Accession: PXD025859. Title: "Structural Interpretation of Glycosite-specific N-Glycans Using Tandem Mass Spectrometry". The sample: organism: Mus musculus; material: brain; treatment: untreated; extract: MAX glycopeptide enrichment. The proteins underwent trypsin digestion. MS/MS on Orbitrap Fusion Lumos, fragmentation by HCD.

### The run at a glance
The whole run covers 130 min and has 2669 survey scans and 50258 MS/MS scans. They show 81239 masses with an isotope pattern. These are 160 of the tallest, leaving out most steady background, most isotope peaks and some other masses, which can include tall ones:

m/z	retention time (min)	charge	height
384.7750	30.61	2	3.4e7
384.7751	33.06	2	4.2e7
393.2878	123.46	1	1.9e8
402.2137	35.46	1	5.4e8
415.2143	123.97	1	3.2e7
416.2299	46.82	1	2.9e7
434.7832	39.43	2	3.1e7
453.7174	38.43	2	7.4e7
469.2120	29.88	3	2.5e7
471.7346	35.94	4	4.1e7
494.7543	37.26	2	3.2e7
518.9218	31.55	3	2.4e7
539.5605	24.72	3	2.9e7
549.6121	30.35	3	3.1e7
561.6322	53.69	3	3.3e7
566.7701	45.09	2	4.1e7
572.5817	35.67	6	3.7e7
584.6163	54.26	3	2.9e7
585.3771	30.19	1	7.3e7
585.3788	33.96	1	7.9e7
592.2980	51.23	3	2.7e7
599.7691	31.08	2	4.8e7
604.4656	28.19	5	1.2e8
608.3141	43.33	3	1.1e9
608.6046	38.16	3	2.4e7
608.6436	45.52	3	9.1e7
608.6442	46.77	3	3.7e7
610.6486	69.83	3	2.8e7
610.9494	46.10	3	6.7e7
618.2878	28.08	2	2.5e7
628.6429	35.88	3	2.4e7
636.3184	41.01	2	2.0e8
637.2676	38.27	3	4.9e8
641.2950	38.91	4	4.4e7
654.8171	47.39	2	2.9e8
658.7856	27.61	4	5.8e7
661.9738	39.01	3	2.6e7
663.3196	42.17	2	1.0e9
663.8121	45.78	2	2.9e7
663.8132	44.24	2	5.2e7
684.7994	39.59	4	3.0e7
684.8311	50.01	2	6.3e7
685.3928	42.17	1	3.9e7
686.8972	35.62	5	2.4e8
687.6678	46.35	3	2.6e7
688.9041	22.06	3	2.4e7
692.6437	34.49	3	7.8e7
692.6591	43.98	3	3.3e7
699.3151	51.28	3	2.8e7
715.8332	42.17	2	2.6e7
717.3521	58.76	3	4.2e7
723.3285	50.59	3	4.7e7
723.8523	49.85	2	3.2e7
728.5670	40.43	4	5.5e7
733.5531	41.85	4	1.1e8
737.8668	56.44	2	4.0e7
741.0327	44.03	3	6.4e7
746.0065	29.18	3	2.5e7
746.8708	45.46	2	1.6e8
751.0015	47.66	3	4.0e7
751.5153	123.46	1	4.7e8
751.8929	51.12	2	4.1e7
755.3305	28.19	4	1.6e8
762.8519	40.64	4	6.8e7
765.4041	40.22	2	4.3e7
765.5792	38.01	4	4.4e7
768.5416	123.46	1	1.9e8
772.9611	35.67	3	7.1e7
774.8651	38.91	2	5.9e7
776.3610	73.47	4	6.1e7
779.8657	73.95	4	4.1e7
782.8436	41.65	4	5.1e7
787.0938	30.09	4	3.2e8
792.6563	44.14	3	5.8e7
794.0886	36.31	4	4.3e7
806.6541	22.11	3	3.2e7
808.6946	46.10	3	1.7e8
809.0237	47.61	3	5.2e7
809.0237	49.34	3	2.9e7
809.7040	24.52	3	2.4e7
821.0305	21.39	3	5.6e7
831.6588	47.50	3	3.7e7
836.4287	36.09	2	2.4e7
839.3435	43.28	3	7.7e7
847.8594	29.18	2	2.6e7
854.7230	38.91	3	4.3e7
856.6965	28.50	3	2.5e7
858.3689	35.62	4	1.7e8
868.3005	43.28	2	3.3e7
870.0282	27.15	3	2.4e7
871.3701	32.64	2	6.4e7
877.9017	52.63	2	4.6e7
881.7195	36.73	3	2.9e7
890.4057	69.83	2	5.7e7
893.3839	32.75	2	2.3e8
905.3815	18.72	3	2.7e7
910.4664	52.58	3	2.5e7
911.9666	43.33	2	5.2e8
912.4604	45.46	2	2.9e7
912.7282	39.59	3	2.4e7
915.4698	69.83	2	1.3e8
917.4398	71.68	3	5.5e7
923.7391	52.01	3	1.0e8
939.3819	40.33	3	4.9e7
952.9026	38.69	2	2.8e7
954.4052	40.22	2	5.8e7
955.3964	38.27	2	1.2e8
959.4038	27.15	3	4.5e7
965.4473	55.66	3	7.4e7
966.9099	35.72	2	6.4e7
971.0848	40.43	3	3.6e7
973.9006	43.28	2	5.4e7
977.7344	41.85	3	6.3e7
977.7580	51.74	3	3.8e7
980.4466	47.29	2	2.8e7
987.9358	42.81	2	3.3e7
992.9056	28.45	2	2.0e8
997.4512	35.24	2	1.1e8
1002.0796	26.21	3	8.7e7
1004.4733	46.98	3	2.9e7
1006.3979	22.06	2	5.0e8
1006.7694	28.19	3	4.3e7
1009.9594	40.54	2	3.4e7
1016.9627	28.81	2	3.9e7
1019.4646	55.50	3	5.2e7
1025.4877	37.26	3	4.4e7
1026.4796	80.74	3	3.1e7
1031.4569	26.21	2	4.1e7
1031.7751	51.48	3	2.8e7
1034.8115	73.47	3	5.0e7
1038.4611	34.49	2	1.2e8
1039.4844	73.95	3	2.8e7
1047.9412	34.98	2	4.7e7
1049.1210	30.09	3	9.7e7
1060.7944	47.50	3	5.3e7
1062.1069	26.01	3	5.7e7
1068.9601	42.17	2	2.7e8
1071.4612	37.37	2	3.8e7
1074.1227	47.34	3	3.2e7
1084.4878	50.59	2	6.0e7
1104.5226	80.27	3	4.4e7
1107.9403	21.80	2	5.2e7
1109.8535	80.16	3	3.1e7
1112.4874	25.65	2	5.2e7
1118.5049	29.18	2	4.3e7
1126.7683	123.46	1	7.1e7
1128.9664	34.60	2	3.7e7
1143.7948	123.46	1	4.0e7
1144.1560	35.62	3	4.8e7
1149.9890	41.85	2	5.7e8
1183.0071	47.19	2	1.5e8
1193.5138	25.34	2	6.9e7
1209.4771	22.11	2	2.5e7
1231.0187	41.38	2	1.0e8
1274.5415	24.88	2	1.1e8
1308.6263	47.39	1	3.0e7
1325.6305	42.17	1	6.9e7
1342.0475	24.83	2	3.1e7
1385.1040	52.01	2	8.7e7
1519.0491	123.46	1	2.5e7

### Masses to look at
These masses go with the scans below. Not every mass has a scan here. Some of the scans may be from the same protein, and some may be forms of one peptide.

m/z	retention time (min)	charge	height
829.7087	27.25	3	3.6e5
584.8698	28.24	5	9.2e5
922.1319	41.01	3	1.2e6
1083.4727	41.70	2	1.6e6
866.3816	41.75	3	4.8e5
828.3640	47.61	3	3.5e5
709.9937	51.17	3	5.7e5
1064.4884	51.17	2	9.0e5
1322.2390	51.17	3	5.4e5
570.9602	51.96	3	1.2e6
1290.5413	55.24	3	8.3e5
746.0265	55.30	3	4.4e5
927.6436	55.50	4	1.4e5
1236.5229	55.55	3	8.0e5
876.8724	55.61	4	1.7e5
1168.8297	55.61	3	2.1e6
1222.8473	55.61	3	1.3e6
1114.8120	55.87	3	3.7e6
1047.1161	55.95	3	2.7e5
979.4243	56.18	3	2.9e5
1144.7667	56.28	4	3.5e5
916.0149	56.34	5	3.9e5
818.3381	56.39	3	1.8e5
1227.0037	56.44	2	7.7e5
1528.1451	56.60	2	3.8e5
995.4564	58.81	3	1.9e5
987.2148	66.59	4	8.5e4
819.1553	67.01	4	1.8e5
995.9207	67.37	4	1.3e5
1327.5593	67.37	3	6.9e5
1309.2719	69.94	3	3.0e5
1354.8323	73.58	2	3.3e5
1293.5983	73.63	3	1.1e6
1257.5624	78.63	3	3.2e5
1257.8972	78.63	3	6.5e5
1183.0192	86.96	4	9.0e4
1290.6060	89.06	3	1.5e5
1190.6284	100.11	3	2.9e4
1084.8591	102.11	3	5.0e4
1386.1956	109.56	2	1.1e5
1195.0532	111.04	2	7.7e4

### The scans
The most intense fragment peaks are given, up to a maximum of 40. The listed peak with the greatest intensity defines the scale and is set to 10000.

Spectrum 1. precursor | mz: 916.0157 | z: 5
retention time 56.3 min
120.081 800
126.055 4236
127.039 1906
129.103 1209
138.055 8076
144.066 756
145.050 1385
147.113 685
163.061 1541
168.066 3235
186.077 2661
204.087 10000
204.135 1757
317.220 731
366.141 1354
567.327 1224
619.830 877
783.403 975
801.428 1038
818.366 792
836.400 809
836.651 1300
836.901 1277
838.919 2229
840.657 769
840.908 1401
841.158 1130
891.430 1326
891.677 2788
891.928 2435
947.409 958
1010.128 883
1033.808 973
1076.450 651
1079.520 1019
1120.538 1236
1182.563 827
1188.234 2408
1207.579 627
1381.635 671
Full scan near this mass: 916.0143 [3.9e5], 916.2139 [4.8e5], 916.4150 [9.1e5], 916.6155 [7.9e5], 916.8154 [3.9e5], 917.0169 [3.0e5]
Interpretation: VVRPDSELGERPPEDNQSFQYDHEAFLGK with an N-glycan of about 1216 Da, composition not settled
Confidence: fairly high, 90%
Explained peaks: 204.087 is HexNAc | 138.055 is HexNAc fragment | 168.066 is HexNAc-2H2O | 891.677 is Y1^4+i | 186.077 is HexNAc-H2O | 891.928 is Y1^4+2i | 1188.234 is Y1^3 | 838.919 is b_15^2 | 204.135 is y_2 | 840.908 is Y0^4+i | 366.141 is HexHexNAc | 891.430 is Y1^4 | 1120.538 is Y0^3 | 567.327 is b_5 | 129.103 is y_1-H2O | 841.158 is Y0^4+2i | 801.428 is y_7 | 1079.520 is y_9 | 783.403 is b_7 | 619.830 is b_11^2 | 120.081 is immonium F | 840.657 is Y0^4 | 144.066 is HexNAc fragment | 317.220 is y_3 | 147.113 is y_1 | 1207.579 is y_10

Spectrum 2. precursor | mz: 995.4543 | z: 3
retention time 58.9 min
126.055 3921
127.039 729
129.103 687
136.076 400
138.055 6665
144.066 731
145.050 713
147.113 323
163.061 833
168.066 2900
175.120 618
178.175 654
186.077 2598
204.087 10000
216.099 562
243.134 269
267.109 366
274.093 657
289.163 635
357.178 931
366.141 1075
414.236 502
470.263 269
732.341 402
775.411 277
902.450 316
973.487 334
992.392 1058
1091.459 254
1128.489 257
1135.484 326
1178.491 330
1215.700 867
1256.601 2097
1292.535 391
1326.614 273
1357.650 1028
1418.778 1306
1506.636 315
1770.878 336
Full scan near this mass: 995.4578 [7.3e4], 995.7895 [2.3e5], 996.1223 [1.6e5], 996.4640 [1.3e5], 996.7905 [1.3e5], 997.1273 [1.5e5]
Interpretation: unknown

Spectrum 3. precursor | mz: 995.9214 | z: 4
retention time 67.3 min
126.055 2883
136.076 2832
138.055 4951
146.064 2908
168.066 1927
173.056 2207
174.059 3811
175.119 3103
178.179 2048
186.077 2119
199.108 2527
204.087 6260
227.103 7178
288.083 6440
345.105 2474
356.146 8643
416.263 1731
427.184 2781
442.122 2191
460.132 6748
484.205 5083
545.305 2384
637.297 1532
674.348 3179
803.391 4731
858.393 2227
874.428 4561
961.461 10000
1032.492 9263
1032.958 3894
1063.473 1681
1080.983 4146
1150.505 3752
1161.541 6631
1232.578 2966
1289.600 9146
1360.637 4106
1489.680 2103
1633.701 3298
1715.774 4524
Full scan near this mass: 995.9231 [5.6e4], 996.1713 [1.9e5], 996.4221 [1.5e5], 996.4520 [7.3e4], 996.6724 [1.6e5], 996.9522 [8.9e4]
Interpretation: [Acetyl]-MDGDGDPESVSHPEEASPEEQPEEAGAEASAEEEQLR
Confidence: fairly high, 90%
Explained peaks: 961.461 is y_8 | 1032.492 is y_9 | 1289.600 is y_12 | 356.146 is int(PEE) | 227.103 is int(PE) | 1161.541 is y_10 | 288.083 is int(DGD) | 484.205 is int(PEEQ) | 803.391 is y_6 | 874.428 is y_7 | 1715.774 is y_16 | 1360.637 is y_13 | 174.059 is b_1 | 674.348 is y_5 | 175.119 is y_1 | 1232.578 is y_11 | 146.064 is a_1 | 427.184 is int(PEEA) | 199.108 is int(PE-CO) | 345.105 is int(DGDG) | 545.305 is y_4 | 858.393 is y_16^2 | 173.056 is int(DG) | 1489.680 is y_14 | 416.263 is y_3 | 637.297 is int(PESVSH)

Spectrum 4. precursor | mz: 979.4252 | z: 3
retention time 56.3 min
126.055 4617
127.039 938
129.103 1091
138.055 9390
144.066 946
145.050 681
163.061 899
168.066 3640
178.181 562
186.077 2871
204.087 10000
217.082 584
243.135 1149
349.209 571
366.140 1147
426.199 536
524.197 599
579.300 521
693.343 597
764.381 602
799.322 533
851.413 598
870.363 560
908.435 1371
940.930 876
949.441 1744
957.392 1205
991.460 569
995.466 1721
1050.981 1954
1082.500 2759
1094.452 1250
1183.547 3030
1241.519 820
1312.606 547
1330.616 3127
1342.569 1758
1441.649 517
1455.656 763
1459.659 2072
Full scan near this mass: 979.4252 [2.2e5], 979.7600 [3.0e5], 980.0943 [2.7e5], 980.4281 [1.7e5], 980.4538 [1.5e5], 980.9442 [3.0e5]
Interpretation: GNGTLITFHSAFQC[Carbamidomethyl]C[Carbamidomethyl]GK with an N-glycan of about 1038 Da, composition not settled
Confidence: fairly high, 90%
Explained peaks: 204.087 is HexNAc | 138.055 is HexNAc fragment | 168.066 is HexNAc-2H2O | 186.077 is HexNAc-H2O | 1050.981 is Y1^2 | 1342.569 is y_11 | 949.441 is Y0^2 | 1094.452 is y_9 | 957.392 is y_8 | 366.140 is HexHexNAc | 129.103 is y_1-H2O | 144.066 is HexNAc fragment | 1241.519 is y_10 | 1455.656 is y_12 | 524.197 is y_4 | 870.363 is y_7 | 426.199 is b_5-NH3 | 799.322 is y_6

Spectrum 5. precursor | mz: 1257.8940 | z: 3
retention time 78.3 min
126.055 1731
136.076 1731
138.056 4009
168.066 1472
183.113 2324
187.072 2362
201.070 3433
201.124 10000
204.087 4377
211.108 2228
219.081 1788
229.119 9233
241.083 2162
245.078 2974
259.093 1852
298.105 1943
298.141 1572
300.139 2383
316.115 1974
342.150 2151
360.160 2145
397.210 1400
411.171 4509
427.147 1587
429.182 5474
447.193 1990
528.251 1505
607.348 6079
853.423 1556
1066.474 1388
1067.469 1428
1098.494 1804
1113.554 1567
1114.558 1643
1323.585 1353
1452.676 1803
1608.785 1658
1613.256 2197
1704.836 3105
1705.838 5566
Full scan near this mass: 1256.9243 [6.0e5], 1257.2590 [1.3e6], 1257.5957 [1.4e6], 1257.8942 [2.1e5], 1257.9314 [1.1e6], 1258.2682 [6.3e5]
Interpretation: no confident match

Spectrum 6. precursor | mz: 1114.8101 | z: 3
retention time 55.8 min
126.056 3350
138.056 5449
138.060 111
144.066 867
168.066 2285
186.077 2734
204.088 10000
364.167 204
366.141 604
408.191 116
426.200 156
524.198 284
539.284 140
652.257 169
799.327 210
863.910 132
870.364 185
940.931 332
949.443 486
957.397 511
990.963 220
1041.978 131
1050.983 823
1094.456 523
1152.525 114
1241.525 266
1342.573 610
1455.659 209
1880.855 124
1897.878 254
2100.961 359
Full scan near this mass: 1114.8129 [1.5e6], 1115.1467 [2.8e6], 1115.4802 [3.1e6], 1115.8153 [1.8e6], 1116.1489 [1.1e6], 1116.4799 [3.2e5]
Interpretation: GNGTLITFHSAFQC[Carbamidomethyl]C[Carbamidomethyl]GK carrying about 1445 Da of N-glycan of unsettled composition
Confidence: fairly high, 90%
Explained peaks: 204.088 is HexNAc | 138.056 is HexNAc fragment | 186.077 is HexNAc-H2O | 168.066 is HexNAc-2H2O | 144.066 is HexNAc fragment | 1050.983 is Y1^2 | 1342.573 is y_11 | 366.141 is HexHexNAc | 1094.456 is y_9 | 957.397 is y_8 | 949.443 is Y0^2 | 2100.961 is Y1 | 524.198 is y_4 | 1241.525 is y_10 | 1897.878 is Y0 | 799.327 is y_6 | 1455.659 is y_12 | 364.167 is y_3 | 870.364 is y_7 | 652.257 is y_5 | 426.200 is b_5-NH3 | 539.284 is b_6-NH3 | 863.910 is y_15^2 | 1152.525 is Y2^2

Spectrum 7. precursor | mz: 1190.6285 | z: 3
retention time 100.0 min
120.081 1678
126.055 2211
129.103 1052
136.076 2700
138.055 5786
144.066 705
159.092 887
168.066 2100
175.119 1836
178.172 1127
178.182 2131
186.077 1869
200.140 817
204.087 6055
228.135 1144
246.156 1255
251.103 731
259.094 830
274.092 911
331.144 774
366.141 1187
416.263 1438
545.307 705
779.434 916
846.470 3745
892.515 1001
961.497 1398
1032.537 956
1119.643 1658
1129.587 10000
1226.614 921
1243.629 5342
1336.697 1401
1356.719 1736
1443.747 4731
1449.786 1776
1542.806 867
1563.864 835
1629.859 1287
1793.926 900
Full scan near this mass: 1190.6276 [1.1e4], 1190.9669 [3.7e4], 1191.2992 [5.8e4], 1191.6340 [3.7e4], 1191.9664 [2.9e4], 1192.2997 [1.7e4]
Interpretation: KTYITTALGGIC[Carbamidomethyl]GIIGSAYSVSLNPADSTLEAVAR
Confidence: high, 99%
Explained peaks: 1129.587 is y_11 | 1243.629 is y_12 | 1443.747 is y_14 | 846.470 is y_8 | 136.076 is immonium Y | 175.119 is y_1 | 1449.786 is b_14 | 1356.719 is y_13 | 1119.643 is b_11 | 416.263 is y_4 | 1336.697 is b_13 | 961.497 is y_9 | 1629.859 is y_16 | 246.156 is y_2 | 228.135 is int(LN) | 892.515 is b_8 | 1032.537 is y_10 | 1226.614 is y_12-NH3 | 779.434 is b_7 | 1542.806 is y_15 | 200.140 is int(LN-CO) | 331.144 is int(GIC[Carbamidomethyl]) | 251.103 is int(YS) | 545.307 is y_5

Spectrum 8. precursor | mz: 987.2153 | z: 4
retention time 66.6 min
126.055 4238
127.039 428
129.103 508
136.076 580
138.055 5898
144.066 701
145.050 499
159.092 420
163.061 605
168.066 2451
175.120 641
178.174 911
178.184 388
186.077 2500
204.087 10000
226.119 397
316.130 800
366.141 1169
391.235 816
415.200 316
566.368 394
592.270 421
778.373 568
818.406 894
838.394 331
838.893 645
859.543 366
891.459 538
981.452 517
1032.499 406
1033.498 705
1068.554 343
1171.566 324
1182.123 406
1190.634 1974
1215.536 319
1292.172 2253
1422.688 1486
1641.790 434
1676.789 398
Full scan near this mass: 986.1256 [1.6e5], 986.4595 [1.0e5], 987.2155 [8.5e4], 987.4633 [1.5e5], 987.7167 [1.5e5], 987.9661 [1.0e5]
Interpretation: no peptide assigned

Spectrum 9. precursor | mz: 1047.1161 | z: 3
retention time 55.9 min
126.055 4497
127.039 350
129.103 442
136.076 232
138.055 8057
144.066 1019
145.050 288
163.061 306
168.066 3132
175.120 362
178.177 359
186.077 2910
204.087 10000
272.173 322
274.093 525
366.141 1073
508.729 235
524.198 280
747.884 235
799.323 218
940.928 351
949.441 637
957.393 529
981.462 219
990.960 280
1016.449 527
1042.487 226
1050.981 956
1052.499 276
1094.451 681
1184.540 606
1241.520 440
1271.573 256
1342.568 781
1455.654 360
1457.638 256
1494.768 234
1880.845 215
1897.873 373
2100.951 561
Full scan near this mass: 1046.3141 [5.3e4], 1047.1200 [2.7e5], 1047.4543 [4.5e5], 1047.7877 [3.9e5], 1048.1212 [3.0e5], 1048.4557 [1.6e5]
Interpretation: GNGTLITFHSAFQC[Carbamidomethyl]C[Carbamidomethyl]GK, glycosylated (about 1241 Da of glycan, composition uncertain)
Confidence: fairly high, 90%
Explained peaks: 204.087 is HexNAc | 138.055 is HexNAc fragment | 168.066 is HexNAc-2H2O | 186.077 is HexNAc-H2O | 366.141 is HexHexNAc | 144.066 is HexNAc fragment | 1050.981 is Y1^2 | 1342.568 is y_11 | 1094.451 is y_9 | 949.441 is Y0^2 | 2100.951 is Y1 | 957.393 is y_8 | 129.103 is y_1-H2O | 1241.520 is y_10 | 1897.873 is Y0 | 1455.654 is y_12 | 524.198 is y_4 | 799.323 is y_6

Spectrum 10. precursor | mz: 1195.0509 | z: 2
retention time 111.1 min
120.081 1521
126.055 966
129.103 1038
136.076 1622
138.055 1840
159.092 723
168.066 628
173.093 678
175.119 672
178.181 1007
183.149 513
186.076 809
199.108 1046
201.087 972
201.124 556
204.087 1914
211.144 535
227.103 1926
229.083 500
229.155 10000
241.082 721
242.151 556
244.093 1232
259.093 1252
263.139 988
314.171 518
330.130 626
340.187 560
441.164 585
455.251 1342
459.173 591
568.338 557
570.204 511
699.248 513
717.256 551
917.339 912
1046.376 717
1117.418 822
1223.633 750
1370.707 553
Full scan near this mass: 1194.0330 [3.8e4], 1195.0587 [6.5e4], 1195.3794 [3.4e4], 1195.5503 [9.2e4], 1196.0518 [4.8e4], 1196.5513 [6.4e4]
Interpretation: EAEEEEEAEAVEYLAELPEPL
Confidence: high, 99%
Explained peaks: 229.155 is y_2 | 227.103 is int(PE) | 136.076 is immonium Y | 455.251 is y_4 | 259.093 is int(EE) | 199.108 is int(PE-CO) | 201.087 is b_2 | 917.339 is b_8 | 1117.418 is b_10 | 241.082 is int(EE-H2O) | 1046.376 is b_9 | 173.093 is a_2 | 330.130 is b_3 | 459.173 is b_4 | 441.164 is b_4-H2O | 340.187 is y_3-H2O | 568.338 is y_5 | 717.256 is b_6 | 211.144 is y_2-H2O | 314.171 is int(LAE) | 699.248 is b_6-H2O | 570.204 is b_5-H2O

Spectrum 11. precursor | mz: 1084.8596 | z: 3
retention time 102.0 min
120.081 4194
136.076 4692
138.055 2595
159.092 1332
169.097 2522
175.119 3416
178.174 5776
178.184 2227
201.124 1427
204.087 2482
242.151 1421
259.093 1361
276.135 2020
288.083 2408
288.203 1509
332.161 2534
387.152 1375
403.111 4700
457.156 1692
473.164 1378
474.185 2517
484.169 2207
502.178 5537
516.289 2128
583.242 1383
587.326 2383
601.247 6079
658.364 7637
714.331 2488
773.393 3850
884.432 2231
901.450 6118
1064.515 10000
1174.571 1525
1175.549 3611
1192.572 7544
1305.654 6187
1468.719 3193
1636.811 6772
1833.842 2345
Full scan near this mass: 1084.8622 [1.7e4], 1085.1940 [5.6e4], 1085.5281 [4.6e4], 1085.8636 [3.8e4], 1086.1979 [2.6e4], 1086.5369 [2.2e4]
Interpretation: DGDDVVIIGLFQGDGDPAYLQYQDAANNLR
Confidence: high, 99%
Explained peaks: 1064.515 is y_9 | 658.364 is y_6 | 1192.572 is y_10 | 1636.811 is y_14 | 1305.654 is y_11 | 901.450 is y_8 | 601.247 is b_6 | 502.178 is b_5 | 403.111 is b_4 | 136.076 is immonium Y | 120.081 is immonium F | 773.393 is y_7 | 1175.549 is y_10-NH3 | 175.119 is y_1 | 1468.719 is y_12 | 332.161 is int(PAY) | 169.097 is int(PA) | 474.185 is a_5 | 714.331 is b_7 | 288.083 is b_3 | 587.326 is y_5 | 884.432 is b_9 | 484.169 is b_5-H2O | 516.289 is y_4 | 276.135 is int(FQ) | 1174.571 is y_10-H2O | 288.203 is y_2 | 242.151 is int(LQ) | 583.242 is b_6-H2O | 387.152 is int(GDDV)

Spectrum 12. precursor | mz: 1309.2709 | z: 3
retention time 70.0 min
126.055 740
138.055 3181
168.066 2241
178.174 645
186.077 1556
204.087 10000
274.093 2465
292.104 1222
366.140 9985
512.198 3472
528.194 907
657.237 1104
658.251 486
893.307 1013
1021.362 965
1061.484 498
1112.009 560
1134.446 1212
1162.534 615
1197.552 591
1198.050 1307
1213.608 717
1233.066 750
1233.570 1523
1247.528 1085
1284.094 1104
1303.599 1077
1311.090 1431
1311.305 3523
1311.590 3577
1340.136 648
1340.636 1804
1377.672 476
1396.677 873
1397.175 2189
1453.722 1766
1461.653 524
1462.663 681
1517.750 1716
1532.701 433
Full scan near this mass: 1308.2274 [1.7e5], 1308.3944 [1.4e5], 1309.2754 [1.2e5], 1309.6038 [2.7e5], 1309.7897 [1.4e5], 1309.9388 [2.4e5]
Interpretation: RAAC[Carbamidomethyl]EQLHQQQQQQQEETTAATLLLQGEEEGEED
Confidence: low, 60%
Explained peaks: 1397.175 is b_24^2+i | 1340.636 is b_23^2+i | 1233.570 is b_21^2+i | 1198.050 is b_20^2+i | 1134.446 is y_10 | 1247.528 is y_11 | 1303.599 is parent-NH3^3 | 893.307 is y_8 | 1021.362 is y_9 | 1396.677 is b_24^2 | 1233.066 is b_21^2 | 1462.663 is y_13+i | 1340.136 is b_23^2 | 1197.552 is b_20^2 | 1461.653 is y_13 | 1532.701 is y_14

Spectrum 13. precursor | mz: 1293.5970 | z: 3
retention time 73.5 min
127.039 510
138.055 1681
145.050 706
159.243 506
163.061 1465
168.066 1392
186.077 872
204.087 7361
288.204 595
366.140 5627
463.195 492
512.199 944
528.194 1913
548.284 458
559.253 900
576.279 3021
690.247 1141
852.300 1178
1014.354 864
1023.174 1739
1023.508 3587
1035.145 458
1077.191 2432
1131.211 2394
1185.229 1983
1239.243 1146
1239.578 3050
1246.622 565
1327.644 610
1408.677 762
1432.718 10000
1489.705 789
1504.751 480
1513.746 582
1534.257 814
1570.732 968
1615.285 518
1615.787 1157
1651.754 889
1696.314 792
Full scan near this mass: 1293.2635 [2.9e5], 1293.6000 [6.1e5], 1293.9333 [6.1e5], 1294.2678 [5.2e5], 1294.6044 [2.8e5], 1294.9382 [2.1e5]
Interpretation: ANYNLPIMVTDSGKPPM[Oxidation]TN[Glycan:HexNAc2Hex4Fuc1]ITDLR at M+1
Confidence: fairly high, 90%
Explained peaks: 204.087 is HexNAc | 366.140 is HexHexNAc | 576.279 is b_5 | 1077.191 is Y2+Fuc^3 | 528.194 is Hex2HexNAc | 138.055 is HexNAc fragment | 168.066 is HexNAc-2H2O | 1615.787 is Y2+Fuc^2+i | 512.199 is HexHexNAcFuc | 559.253 is b_5-NH3 | 186.077 is HexNAc-H2O | 288.204 is y_2 | 1513.746 is Y1+Fuc^2 | 1246.622 is y_22^2 | 1615.285 is Y2+Fuc^2 | 463.195 is b_4 | 1504.751 is b_14 | 548.284 is a_5

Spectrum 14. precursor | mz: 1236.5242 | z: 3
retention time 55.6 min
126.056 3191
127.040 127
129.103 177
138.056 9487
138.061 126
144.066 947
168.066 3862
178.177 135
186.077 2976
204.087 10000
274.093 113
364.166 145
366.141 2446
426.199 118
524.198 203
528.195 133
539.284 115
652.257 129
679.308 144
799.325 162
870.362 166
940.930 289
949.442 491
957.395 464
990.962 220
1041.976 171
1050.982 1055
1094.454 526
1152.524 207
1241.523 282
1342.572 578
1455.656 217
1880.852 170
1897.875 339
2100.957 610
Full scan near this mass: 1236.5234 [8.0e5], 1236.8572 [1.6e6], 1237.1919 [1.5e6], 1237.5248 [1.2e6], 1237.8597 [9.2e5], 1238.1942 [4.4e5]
Interpretation: GNGTLITFHSAFQC[Carbamidomethyl]C[Carbamidomethyl]GK with an N-glycan of about 1810 Da, composition not settled
Confidence: fairly high, 90%
Explained peaks: 204.087 is HexNAc | 138.056 is HexNAc fragment | 168.066 is HexNAc-2H2O | 186.077 is HexNAc-H2O | 366.141 is HexHexNAc | 1050.982 is Y1^2 | 144.066 is HexNAc fragment | 2100.957 is Y1 | 1342.572 is y_11 | 1094.454 is y_9 | 949.442 is Y0^2 | 957.395 is y_8 | 1897.875 is Y0 | 1241.523 is y_10 | 1455.656 is y_12 | 1152.524 is Y2^2 | 524.198 is y_4 | 129.103 is y_1-H2O | 870.362 is y_7 | 799.325 is y_6 | 364.166 is y_3 | 528.195 is Hex2HexNAc | 652.257 is y_5 | 426.199 is b_5-NH3 | 539.284 is b_6-NH3

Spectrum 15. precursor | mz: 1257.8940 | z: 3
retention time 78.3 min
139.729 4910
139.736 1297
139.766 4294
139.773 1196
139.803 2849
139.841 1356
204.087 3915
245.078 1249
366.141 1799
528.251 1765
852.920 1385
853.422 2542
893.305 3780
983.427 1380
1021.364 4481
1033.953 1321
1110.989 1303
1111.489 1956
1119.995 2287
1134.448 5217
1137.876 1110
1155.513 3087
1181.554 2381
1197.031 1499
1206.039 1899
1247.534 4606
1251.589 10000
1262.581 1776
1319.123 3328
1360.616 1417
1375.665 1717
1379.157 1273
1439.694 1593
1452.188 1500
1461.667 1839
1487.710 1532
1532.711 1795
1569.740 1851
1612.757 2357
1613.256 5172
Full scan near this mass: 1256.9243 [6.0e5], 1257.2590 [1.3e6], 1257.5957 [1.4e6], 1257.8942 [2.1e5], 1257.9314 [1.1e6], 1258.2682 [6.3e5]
Interpretation: AAC[Carbamidomethyl]EQ[Deamidated]LHQQQQQQQEETTAATLLLQGEEEGEED at M+1
Confidence: fairly high, 90%
Explained peaks: 1134.448 is y_10 | 1247.534 is y_11 | 1021.364 is y_9 | 893.305 is y_8 | 1319.123 is b_23^2 | 1155.513 is b_20^2 | 1119.995 is b_19^2 | 1111.489 is b_19-NH3^2 | 1206.039 is b_21^2 | 1461.667 is y_13 | 1532.711 is y_14 | 1262.581 is b_22^2 | 1375.665 is b_24^2 | 1439.694 is b_25^2 | 1197.031 is b_21-H2O^2 | 1360.616 is y_12 | 983.427 is b_16^2 | 1033.953 is b_17^2 | 1110.989 is b_19-H2O^2 | 245.078 is y_2-H2O

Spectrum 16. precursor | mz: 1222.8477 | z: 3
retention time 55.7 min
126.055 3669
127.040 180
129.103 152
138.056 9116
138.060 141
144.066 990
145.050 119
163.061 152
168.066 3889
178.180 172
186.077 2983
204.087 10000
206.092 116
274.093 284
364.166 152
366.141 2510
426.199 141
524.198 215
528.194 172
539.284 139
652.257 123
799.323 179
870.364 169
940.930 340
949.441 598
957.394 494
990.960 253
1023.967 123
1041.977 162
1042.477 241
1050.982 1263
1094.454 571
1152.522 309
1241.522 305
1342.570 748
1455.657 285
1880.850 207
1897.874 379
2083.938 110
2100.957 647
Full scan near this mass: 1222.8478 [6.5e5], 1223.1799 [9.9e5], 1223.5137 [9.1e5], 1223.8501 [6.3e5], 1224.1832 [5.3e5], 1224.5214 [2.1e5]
Interpretation: GNGTLITFHSAFQC[Carbamidomethyl]C[Carbamidomethyl]GK carrying about 1769 Da of N-glycan of unsettled composition
Confidence: fairly high, 90%
Explained peaks: 204.087 is HexNAc | 138.056 is HexNAc fragment | 168.066 is HexNAc-2H2O | 186.077 is HexNAc-H2O | 366.141 is HexHexNAc | 1050.982 is Y1^2 | 144.066 is HexNAc fragment | 1342.570 is y_11 | 2100.957 is Y1 | 949.441 is Y0^2 | 1094.454 is y_9 | 957.394 is y_8 | 1897.874 is Y0 | 1152.522 is Y2^2 | 1241.522 is y_10 | 1455.657 is y_12 | 524.198 is y_4 | 799.323 is y_6 | 528.194 is Hex2HexNAc | 870.364 is y_7 | 364.166 is y_3 | 129.103 is y_1-H2O | 426.199 is b_5-NH3 | 539.284 is b_6-NH3 | 652.257 is y_5

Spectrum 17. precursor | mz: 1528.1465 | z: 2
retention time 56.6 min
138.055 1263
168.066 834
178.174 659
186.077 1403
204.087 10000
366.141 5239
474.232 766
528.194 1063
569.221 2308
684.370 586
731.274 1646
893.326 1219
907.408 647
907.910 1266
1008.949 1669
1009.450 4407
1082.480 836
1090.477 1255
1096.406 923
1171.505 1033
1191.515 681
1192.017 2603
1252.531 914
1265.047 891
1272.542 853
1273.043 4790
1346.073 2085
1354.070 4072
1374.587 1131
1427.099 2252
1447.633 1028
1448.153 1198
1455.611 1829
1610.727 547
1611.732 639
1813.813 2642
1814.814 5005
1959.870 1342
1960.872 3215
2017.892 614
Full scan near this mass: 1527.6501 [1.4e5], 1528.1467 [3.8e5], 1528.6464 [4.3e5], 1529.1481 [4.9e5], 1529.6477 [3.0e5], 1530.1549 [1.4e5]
Interpretation: unassigned

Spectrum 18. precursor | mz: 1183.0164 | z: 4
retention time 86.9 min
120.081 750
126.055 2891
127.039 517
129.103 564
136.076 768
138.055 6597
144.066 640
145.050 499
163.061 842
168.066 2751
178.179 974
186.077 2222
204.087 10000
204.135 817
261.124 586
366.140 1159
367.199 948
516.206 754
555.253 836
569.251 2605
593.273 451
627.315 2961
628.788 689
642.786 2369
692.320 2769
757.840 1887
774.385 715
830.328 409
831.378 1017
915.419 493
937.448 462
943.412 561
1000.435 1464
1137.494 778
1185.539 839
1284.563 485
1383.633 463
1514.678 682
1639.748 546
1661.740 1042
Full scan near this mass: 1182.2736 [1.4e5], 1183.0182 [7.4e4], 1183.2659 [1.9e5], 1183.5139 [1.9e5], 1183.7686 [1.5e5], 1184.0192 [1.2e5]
Interpretation: unknown

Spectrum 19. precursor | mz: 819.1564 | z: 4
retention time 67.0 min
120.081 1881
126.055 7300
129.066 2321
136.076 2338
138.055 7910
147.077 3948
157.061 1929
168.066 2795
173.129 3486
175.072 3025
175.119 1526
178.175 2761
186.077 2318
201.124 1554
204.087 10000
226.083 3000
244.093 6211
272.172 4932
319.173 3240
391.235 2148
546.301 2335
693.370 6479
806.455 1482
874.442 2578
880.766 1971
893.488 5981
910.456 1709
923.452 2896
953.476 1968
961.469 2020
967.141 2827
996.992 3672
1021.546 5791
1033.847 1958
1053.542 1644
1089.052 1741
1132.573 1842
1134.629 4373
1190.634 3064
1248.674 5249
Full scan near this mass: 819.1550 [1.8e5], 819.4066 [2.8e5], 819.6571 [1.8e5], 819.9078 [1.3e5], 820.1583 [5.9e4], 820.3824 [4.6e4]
Interpretation: none found

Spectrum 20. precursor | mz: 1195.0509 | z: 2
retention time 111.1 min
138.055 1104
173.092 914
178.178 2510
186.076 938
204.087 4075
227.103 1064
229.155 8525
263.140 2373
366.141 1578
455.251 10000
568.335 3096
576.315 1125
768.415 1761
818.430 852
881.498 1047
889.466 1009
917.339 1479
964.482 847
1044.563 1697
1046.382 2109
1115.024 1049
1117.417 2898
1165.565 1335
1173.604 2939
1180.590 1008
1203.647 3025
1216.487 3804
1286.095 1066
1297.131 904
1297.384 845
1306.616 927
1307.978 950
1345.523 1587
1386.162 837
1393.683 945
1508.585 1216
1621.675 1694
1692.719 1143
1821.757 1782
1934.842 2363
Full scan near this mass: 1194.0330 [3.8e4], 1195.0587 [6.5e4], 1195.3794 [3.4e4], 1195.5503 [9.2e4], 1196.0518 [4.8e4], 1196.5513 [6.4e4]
The same precursor as scan 10 and at about the same time. Shared peaks include that scan's b_8, b_9, b_10, y_2, y_4 and y_5.
Interpretation: EAEEEEEAEAVEYLAELPEPL
Confidence: high, 98%
Explained peaks: 455.251 is y_4 | 229.155 is y_2 | 1216.487 is b_11 | 568.335 is y_5 | 1173.604 is y_10 | 1117.417 is b_10 | 1934.842 is b_17 | 1046.382 is b_9 | 1821.757 is b_16 | 768.415 is y_7 | 1044.563 is y_9 | 1621.675 is b_14 | 1345.523 is b_12 | 917.339 is b_8 | 1508.585 is b_13 | 1692.719 is b_15 | 227.103 is int(PE) | 881.498 is y_8 | 173.092 is a_2

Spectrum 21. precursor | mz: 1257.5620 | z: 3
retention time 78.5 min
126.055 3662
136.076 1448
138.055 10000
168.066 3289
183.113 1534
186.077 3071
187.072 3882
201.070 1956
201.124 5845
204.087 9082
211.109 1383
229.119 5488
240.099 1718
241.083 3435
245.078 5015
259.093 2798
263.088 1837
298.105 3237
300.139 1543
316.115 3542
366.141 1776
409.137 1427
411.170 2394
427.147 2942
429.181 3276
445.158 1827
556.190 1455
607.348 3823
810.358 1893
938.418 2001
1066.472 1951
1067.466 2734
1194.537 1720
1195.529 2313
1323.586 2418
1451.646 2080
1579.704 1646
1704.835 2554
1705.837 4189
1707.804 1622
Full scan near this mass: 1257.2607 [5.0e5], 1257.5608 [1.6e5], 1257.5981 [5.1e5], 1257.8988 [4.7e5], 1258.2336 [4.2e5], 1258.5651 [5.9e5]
Interpretation: AAC[Carbamidomethyl]EQLHQQ[Deamidated]QQQQQEETTAATLLLQGEEEGEED
Confidence: low, 50%
Not ruled out: AAC[Carbamidomethyl]EQLHQQQ[Deamidated]QQQQEETTAATLLLQGEEEGEED - very low, 20%; AAC[Carbamidomethyl]EQLHQQQQ[Deamidated]QQQEETTAATLLLQGEEEGEED - very low, 15%
The doubt is over which residue is modified.
Explained peaks for the leading candidate: 245.078 is y_2-H2O | 1067.466 is b_9 | 1323.586 is b_11 | 1195.529 is b_10 | 1451.646 is b_12 | 938.418 is b_8 | 810.358 is b_7 | 263.088 is y_2 | 1579.704 is b_13

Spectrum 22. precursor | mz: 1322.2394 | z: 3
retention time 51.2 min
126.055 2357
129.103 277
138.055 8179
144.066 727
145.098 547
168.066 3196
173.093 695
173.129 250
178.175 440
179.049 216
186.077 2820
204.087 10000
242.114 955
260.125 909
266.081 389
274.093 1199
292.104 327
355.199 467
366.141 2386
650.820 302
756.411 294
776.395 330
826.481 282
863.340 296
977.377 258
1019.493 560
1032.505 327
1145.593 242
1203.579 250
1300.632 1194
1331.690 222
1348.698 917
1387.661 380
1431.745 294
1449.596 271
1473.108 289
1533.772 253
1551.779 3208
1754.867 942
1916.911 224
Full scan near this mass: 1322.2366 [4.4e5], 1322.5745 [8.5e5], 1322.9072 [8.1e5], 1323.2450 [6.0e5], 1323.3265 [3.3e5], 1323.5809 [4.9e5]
Interpretation: TASLTSASSVDGSRPQPC[Carbamidomethyl]AHSDSSEGMGQVNHTMEVSC[Carbamidomethyl]
Confidence: low, 60%
Explained peaks: 242.114 is b_3-H2O | 260.125 is b_3 | 173.093 is b_2 | 145.098 is a_2 | 355.199 is b_4-H2O | 266.081 is y_2 | 863.340 is y_7 | 1473.108 is y_27^2 | 1449.596 is y_13 | 977.377 is y_8 | 179.049 is y_1

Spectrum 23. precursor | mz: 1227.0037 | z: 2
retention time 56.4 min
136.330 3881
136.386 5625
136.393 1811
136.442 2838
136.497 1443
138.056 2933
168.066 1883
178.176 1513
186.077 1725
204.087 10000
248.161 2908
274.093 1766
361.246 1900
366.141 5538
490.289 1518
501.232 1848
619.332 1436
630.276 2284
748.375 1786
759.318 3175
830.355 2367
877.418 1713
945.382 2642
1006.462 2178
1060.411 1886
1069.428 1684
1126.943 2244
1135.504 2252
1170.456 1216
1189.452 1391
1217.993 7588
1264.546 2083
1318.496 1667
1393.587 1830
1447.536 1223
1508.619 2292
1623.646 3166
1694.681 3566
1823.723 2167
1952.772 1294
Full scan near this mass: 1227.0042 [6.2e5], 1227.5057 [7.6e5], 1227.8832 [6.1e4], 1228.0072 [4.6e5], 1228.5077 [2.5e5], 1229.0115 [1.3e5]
Interpretation: ISDGQEEADDEEEEEEEEITK
Confidence: high, 99%
Explained peaks: 1217.993 is parent-H2O^2 | 1694.681 is y_14 | 759.318 is b_7 | 1623.646 is y_13 | 248.161 is y_2 | 945.382 is b_9 | 830.355 is b_8 | 1508.619 is y_12 | 630.276 is b_6 | 1135.504 is y_9 | 1126.943 is y_19^2 | 1006.462 is y_8 | 1823.723 is y_15 | 1264.546 is y_10 | 361.246 is y_3 | 1060.411 is b_10 | 501.232 is b_5 | 1393.587 is y_11 | 748.375 is y_6 | 877.418 is y_7 | 1069.428 is y_18^2 | 1318.496 is b_12 | 490.289 is y_4 | 619.332 is y_5 | 1189.452 is b_11 | 1952.772 is y_16 | 1447.536 is b_13 | 1170.456 is y_20^2

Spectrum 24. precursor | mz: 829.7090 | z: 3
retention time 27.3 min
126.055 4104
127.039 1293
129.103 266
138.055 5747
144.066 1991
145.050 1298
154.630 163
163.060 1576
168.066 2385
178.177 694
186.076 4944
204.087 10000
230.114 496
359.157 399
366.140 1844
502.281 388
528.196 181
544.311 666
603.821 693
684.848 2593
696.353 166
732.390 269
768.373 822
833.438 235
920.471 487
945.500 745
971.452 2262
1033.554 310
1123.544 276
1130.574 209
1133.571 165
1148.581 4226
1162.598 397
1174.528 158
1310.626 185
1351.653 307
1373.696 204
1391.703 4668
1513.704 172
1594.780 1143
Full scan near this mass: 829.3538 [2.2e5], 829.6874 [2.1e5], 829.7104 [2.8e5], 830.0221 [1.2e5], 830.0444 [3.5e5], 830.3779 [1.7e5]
Interpretation: TQELSTSTPAAGTK plus O-linked sugar of composition HexNAc3Hex3 (+1095.397 Da), site not determined
Confidence: fairly high, 90%
Explained peaks: 204.087 is HexNAc | 138.055 is HexNAc fragment | 186.076 is HexNAc-H2O | 1391.703 is Y0 | 168.066 is HexNAc-2H2O | 144.066 is HexNAc fragment | 366.140 is HexHexNAc | 1594.780 is Y1 | 544.311 is y_6 | 230.114 is b_2 | 920.471 is y_10 | 359.157 is b_3 | 1162.598 is y_12 | 1033.554 is y_11 | 732.390 is y_8 | 129.103 is y_1-H2O | 833.438 is y_9 | 528.196 is Hex2HexNAc | 696.353 is Y0^2

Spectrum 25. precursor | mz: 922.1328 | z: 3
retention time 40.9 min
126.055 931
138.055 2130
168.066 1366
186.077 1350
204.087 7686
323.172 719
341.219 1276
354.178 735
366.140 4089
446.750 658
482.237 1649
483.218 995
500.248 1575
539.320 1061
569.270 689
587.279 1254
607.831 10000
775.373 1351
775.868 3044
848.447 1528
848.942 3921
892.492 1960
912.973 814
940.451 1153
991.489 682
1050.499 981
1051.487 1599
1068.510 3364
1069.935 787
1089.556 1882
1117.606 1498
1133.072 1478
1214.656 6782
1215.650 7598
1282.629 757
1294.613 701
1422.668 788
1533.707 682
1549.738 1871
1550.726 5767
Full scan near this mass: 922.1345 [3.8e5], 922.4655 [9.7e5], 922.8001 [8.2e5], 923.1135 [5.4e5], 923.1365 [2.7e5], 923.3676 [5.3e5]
Interpretation: GSGVAQSPQQQPQ[Deamidated]QQPPQPQQPTPPK
Confidence: low, 60%
Not ruled out: GSGVAQSPQQQPQQ[Deamidated]QPPQPQQPTPPK - very low, 20%; GSGVAQSPQQQPQQQ[Deamidated]PPQPQQPTPPK - very low, 5%
The doubt is over which residue is modified.
Explained peaks for the leading candidate: 607.831 is y_11^2 | 1215.650 is y_11+i | 1214.656 is y_11 | 1550.726 is b_15 | 848.942 is y_15^2 | 1068.510 is b_11 | 892.492 is y_8 | 1089.556 is y_19^2 | 482.237 is b_6-H2O | 1051.487 is b_11-NH3 | 500.248 is b_6 | 1117.606 is y_10 | 1133.072 is y_20^2 | 341.219 is y_3 | 587.279 is b_7 | 940.451 is b_10 | 539.320 is y_5 | 483.218 is b_6-NH3 | 1050.499 is b_11-H2O | 912.973 is y_16^2 | 1422.668 is b_14 | 354.178 is b_5-H2O | 323.172 is int(QPP) | 1294.613 is b_13 | 569.270 is b_7-H2O | 1533.707 is b_15-NH3 | 446.750 is y_8^2

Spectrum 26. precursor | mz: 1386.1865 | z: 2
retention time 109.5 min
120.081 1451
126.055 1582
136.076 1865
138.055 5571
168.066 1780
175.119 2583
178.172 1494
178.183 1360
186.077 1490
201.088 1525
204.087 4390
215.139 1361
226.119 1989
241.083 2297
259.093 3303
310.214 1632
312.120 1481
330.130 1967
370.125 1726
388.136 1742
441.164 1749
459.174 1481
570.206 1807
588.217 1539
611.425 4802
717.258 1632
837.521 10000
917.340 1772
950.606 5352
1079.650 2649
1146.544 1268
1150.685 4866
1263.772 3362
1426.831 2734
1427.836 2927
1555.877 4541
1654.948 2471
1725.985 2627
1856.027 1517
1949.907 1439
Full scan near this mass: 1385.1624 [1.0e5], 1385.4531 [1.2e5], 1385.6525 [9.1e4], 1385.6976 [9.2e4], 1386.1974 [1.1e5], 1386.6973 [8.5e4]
Against scan 10, this peptide measures about 382.27 Da heavier. Shared peaks include scan 10's b_2, b_3, b_4, b_6 and b_8. Moved by the same mass: that scan's y_2 to 611.425 (y_5 here), y_4 to 837.521 (y_7 here), y_5 to 950.606 (y_8 here).
Interpretation: EAEEEEEAEAVEYLAELPEPLLLR
Confidence: high, 99%
Explained peaks: 837.521 is y_7 | 950.606 is y_8 | 1150.685 is y_10 | 611.425 is y_5 | 1555.877 is y_13 | 1263.772 is y_11 | 259.093 is int(EE) | 1427.836 is y_12+i | 1426.831 is y_12 | 1079.650 is y_9 | 1725.985 is y_15 | 175.119 is y_1 | 1654.948 is y_14 | 241.083 is int(EE-H2O) | 330.130 is b_3 | 136.076 is immonium Y | 570.206 is b_5-H2O | 917.340 is b_8 | 441.164 is b_4-H2O | 388.136 is int(EEE) | 370.125 is int(EEE-H2O) | 717.258 is b_6 | 588.217 is b_5 | 201.088 is b_2 | 312.120 is b_3-H2O | 459.174 is b_4

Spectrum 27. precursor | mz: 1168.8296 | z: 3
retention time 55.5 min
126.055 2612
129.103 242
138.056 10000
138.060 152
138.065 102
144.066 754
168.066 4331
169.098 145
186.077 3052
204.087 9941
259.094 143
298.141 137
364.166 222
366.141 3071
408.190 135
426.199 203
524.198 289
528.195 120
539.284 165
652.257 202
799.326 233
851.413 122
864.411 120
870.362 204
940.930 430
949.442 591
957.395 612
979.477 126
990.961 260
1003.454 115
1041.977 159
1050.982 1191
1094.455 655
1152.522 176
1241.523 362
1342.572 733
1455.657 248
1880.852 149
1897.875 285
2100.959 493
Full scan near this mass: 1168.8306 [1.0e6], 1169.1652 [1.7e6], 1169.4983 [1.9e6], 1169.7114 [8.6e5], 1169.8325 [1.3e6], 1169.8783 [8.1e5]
Interpretation: GNGTLITFHSAFQC[Carbamidomethyl]C[Carbamidomethyl]GK with an N-glycan of about 1607 Da, composition not settled
Confidence: fairly high, 90%
Explained peaks: 138.056 is HexNAc fragment | 204.087 is HexNAc | 168.066 is HexNAc-2H2O | 366.141 is HexHexNAc | 186.077 is HexNAc-H2O | 1050.982 is Y1^2 | 144.066 is HexNAc fragment | 1342.572 is y_11 | 1094.455 is y_9 | 957.395 is y_8 | 949.442 is Y0^2 | 2100.959 is Y1 | 1241.523 is y_10 | 524.198 is y_4 | 1897.875 is Y0 | 1455.657 is y_12 | 129.103 is y_1-H2O | 799.326 is y_6 | 364.166 is y_3 | 870.362 is y_7 | 426.199 is b_5-NH3 | 652.257 is y_5 | 1152.522 is Y2^2 | 539.284 is b_6-NH3 | 528.195 is Hex2HexNAc

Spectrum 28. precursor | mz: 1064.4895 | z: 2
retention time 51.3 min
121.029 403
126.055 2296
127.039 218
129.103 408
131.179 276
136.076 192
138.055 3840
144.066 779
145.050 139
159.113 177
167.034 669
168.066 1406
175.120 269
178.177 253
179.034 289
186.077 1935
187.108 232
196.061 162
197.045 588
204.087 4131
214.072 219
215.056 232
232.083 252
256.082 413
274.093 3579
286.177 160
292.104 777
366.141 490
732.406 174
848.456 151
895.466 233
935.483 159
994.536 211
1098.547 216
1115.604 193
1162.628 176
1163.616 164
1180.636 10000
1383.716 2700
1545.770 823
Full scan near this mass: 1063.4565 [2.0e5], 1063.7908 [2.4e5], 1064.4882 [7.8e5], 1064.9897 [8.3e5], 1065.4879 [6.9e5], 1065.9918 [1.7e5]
Interpretation: SVVYSQAITGR and O-linked sugar of composition HexNAc1Hex1NeuAc2 (+947.323 Da), position not fixed by the fragments
Confidence: fairly high, 90%
Explained peaks: 1180.636 is Y0 | 204.087 is HexNAc | 138.055 is HexNAc fragment | 274.093 is NeuAc-H2O | 1383.716 is Y1 | 186.077 is HexNAc-H2O | 168.066 is HexNAc-2H2O | 144.066 is HexNAc fragment | 292.104 is NeuAc | 366.141 is HexHexNAc | 175.120 is y_1 | 895.466 is y_8 | 187.108 is b_2 | 994.536 is y_9 | 136.076 is immonium Y | 159.113 is a_2 | 732.406 is y_7 | 286.177 is b_3 | 848.456 is b_8

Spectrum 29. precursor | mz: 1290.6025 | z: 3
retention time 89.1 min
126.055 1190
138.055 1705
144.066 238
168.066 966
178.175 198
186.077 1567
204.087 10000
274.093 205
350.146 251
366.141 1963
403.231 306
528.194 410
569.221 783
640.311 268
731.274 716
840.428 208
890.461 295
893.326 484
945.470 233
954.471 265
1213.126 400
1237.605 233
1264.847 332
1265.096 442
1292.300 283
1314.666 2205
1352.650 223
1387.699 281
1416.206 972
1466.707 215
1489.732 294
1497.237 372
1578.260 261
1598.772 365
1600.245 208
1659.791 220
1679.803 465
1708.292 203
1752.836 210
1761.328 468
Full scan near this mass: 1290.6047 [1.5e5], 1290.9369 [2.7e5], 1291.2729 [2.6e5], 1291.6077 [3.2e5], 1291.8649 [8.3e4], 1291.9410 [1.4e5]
Interpretation: DPAGWLSINPINGTVDTTAVLDR with an N-glycan of about 1445 Da, composition not settled
Confidence: fairly high, 90%
Explained peaks: 204.087 is HexNAc | 1314.666 is Y1^2 | 366.141 is HexHexNAc | 138.055 is HexNAc fragment | 186.077 is HexNAc-H2O | 1416.206 is Y2^2 | 168.066 is HexNAc-2H2O | 528.194 is Hex2HexNAc | 1213.126 is Y0^2 | 1497.237 is Y3^2 | 403.231 is y_3 | 890.461 is y_8 | 1387.699 is Y1+Fuc^2 | 640.311 is b_6 | 954.471 is b_9 | 1578.260 is Y4^2 | 144.066 is HexNAc fragment | 840.428 is b_8

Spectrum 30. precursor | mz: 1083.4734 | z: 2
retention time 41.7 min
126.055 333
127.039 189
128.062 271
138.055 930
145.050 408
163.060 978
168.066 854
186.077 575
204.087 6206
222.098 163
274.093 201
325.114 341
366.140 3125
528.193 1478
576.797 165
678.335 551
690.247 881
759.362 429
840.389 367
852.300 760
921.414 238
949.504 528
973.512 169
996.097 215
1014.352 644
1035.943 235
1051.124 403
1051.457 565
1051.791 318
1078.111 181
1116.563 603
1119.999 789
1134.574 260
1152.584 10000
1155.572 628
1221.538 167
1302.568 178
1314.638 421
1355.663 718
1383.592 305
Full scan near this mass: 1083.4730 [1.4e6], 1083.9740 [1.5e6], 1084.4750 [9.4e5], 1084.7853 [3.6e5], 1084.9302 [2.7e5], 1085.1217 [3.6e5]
Interpretation: no confident match

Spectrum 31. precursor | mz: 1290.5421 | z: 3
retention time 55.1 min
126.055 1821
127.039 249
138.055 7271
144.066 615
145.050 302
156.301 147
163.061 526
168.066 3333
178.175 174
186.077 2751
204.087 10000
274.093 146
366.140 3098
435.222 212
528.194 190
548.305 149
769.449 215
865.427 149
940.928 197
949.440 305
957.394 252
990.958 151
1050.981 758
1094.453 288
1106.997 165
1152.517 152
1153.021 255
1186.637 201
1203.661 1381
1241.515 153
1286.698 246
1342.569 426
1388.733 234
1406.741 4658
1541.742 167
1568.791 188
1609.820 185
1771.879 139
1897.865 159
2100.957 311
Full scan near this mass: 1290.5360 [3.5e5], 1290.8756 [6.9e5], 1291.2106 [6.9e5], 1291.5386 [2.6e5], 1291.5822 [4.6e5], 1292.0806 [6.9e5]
Interpretation: GNGTLITFHSAFQC[Carbamidomethyl]C[Carbamidomethyl]GK plus an N-glycan near 1972 Da; its composition is open
Confidence: fairly high, 90%
Explained peaks: 204.087 is HexNAc | 138.055 is HexNAc fragment | 168.066 is HexNAc-2H2O | 366.140 is HexHexNAc | 186.077 is HexNAc-H2O | 1050.981 is Y1^2 | 144.066 is HexNAc fragment | 1342.569 is y_11 | 2100.957 is Y1 | 949.440 is Y0^2 | 1094.453 is y_9 | 1153.021 is Y2^2+i | 957.394 is y_8 | 528.194 is Hex2HexNAc | 1897.865 is Y0 | 1241.515 is y_10 | 1152.517 is Y2^2

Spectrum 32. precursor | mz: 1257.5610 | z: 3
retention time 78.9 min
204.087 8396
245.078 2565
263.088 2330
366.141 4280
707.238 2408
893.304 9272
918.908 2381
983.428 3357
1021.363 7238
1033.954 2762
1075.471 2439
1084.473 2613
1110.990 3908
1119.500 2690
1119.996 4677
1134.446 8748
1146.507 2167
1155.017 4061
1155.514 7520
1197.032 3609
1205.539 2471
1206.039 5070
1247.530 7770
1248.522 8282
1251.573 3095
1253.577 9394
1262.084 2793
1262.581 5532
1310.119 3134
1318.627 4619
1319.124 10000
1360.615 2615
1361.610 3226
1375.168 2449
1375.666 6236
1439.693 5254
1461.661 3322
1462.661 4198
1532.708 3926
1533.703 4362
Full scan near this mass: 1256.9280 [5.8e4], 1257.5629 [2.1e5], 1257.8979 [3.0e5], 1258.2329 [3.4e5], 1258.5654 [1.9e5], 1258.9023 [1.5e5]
Interpretation: AAC[Carbamidomethyl]EQLHQQQQQQ[Deamidated]QEETTAATLLLQGEEEGEED
Confidence: very low, 10%
Not ruled out: AAC[Carbamidomethyl]EQLHQQ[Deamidated]QQQQQEETTAATLLLQGEEEGEED - very low, 10%; AAC[Carbamidomethyl]EQ[Deamidated]LHQQQQQQQEETTAATLLLQGEEEGEED - very low, 10%; AAC[Carbamidomethyl]EQLHQQQQ[Deamidated]QQQEETTAATLLLQGEEEGEED - very low, 10%
The doubt is over which residue is modified.
Explained peaks for the leading candidate: 1319.124 is b_23^2 | 1253.577 is b_22-H2O^2 | 893.304 is y_8 | 1134.446 is y_10 | 1248.522 is y_11+i | 1247.530 is y_11 | 1155.514 is b_20^2 | 1021.363 is y_9 | 1375.666 is b_24^2 | 1262.581 is b_22^2 | 1439.693 is b_25^2 | 1206.039 is b_21^2 | 1119.996 is b_19^2 | 1533.703 is y_14+i | 1462.661 is y_13+i | 1532.708 is y_14 | 1110.990 is b_19-H2O^2 | 1197.032 is b_21-H2O^2 | 983.428 is b_16^2 | 1461.661 is y_13 | 1361.610 is y_12+i | 1310.119 is b_23-H2O^2 | 1251.573 is parent-H2O^3 | 1033.954 is b_17^2 | 1360.615 is y_12 | 1084.473 is b_18^2 | 245.078 is y_2-H2O | 1075.471 is b_18-H2O^2 | 707.238 is y_6 | 918.908 is b_15^2 | 263.088 is y_2 | 1146.507 is b_20-H2O^2

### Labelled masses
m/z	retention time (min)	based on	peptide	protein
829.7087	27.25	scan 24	TQELSTSTPAAGTK and O-linked sugar of composition HexNAc3Hex3 (+1095.397 Da), position not fixed by the fragments	Vcan
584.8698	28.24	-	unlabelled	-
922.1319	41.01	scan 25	GSGVAQSPQQQPQ[Deamidated]QQPPQPQQPTPPK (site uncertain)	Pacs1
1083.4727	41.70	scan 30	unlabelled	-
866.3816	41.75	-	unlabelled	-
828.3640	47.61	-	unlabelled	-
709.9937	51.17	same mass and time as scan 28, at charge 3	SVVYSQAITGR + O-linked sugar of composition HexNAc1Hex1NeuAc2 (+947.323 Da) (site open)	Vcan
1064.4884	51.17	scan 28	SVVYSQAITGR + O-linked sugar of composition HexNAc1Hex1NeuAc2 (+947.323 Da) (site open)	Vcan
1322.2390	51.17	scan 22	TASLTSASSVDGSRPQPC[Carbamidomethyl]AHSDSSEGMGQVNHTMEVSC[Carbamidomethyl] (uncertain)	Ndrg4, if the peptide is right
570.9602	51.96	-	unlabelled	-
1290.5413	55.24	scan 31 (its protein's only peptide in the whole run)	GNGTLITFHSAFQC[Carbamidomethyl]C[Carbamidomethyl]GK carrying about 1972 Da of N-glycan of unsettled composition	Tspan2 (rests on one peptide)
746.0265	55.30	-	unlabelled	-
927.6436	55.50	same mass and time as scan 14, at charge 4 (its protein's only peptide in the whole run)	GNGTLITFHSAFQC[Carbamidomethyl]C[Carbamidomethyl]GK carrying about 1810 Da of N-glycan of unsettled composition	Tspan2 (rests on one peptide)
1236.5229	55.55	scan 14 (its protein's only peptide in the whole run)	GNGTLITFHSAFQC[Carbamidomethyl]C[Carbamidomethyl]GK, glycosylated (about 1810 Da of glycan, composition uncertain)	Tspan2 (rests on one peptide)
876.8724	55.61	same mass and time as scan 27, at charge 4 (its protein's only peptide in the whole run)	GNGTLITFHSAFQC[Carbamidomethyl]C[Carbamidomethyl]GK plus an N-glycan near 1607 Da; its composition is open	Tspan2 (rests on one peptide)
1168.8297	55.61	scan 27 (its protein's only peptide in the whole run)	GNGTLITFHSAFQC[Carbamidomethyl]C[Carbamidomethyl]GK with an N-glycan of about 1607 Da, composition not settled	Tspan2 (rests on one peptide)
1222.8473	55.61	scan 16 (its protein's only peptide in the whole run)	GNGTLITFHSAFQC[Carbamidomethyl]C[Carbamidomethyl]GK carrying about 1769 Da of N-glycan of unsettled composition	Tspan2 (rests on one peptide)
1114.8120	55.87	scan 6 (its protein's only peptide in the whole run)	GNGTLITFHSAFQC[Carbamidomethyl]C[Carbamidomethyl]GK, glycosylated (about 1445 Da of glycan, composition uncertain)	Tspan2 (rests on one peptide)
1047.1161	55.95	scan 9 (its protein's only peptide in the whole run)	GNGTLITFHSAFQC[Carbamidomethyl]C[Carbamidomethyl]GK carrying about 1241 Da of N-glycan of unsettled composition	Tspan2 (rests on one peptide)
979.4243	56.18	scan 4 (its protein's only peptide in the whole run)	GNGTLITFHSAFQC[Carbamidomethyl]C[Carbamidomethyl]GK carrying about 1038 Da of N-glycan of unsettled composition	Tspan2 (rests on one peptide)
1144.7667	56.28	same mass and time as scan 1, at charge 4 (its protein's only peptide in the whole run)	VVRPDSELGERPPEDNQSFQYDHEAFLGK with an N-glycan of about 1216 Da, composition not settled	Rcn1 (rests on one peptide)
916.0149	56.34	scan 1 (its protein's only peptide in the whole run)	VVRPDSELGERPPEDNQSFQYDHEAFLGK plus an N-glycan near 1216 Da; its composition is open	Rcn1 (rests on one peptide)
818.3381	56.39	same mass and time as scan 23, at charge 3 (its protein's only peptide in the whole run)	ISDGQEEADDEEEEEEEEITK	Cnpy4 (rests on one peptide)
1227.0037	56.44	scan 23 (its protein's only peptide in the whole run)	ISDGQEEADDEEEEEEEEITK	Cnpy4 (rests on one peptide)
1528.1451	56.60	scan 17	unlabelled	-
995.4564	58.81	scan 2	unlabelled	-
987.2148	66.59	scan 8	unlabelled	-
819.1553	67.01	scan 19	unlabelled	-
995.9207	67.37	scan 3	[Acetyl]-MDGDGDPESVSHPEEASPEEQPEEAGAEASAEEEQLR	Fbxo2
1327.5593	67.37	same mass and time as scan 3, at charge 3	[Acetyl]-MDGDGDPESVSHPEEASPEEQPEEAGAEASAEEEQLR	Fbxo2
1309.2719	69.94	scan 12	RAAC[Carbamidomethyl]EQLHQQQQQQQEETTAATLLLQGEEEGEED (uncertain)	Pura, if the peptide is right
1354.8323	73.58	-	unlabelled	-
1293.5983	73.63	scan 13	ANYNLPIMVTDSGKPPM[Oxidation]TN[Glycan:HexNAc2Hex4Fuc1]ITDLR at M+1	Cdh13
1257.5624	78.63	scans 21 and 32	AAC[Carbamidomethyl]EQLHQQ[Deamidated]QQQQQEETTAATLLLQGEEEGEED (site uncertain)	Pura
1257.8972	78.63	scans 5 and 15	AAC[Carbamidomethyl]EQ[Deamidated]LHQQQQQQQEETTAATLLLQGEEEGEED at M+1	Pura
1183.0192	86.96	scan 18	unlabelled	-
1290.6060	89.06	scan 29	DPAGWLSINPINGTVDTTAVLDR, glycosylated (about 1445 Da of glycan, composition uncertain)	Cdh13
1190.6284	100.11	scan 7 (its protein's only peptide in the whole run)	KTYITTALGGIC[Carbamidomethyl]GIIGSAYSVSLNPADSTLEAVAR	Ndufa11 (rests on one peptide)
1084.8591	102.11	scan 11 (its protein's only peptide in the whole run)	DGDDVVIIGLFQGDGDPAYLQYQDAANNLR	Pdia4 (rests on one peptide)
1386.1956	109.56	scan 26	EAEEEEEAEAVEYLAELPEPLLLR	Fbxo2
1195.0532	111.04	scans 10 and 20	EAEEEEEAEAVEYLAELPEPL	Fbxo2

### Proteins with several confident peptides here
- Scans 3, 10, 20 and 26: 3 peptides of F-box only protein 2 (Fbxo2, Q80UW2). These scans cover residues 1-61 of its 297 residues.
- Scans 13 and 29: 2 peptides of Cadherin-13 (Cdh13, Q9WTR5). These scans cover residues 519-541 and 653-676 of its 714 residues.
- Scans 24 and 28: 2 peptides of Versican core protein (Vcan, Q62059). These scans cover residues 412-422 and 1277-1290 of its 3357 residues.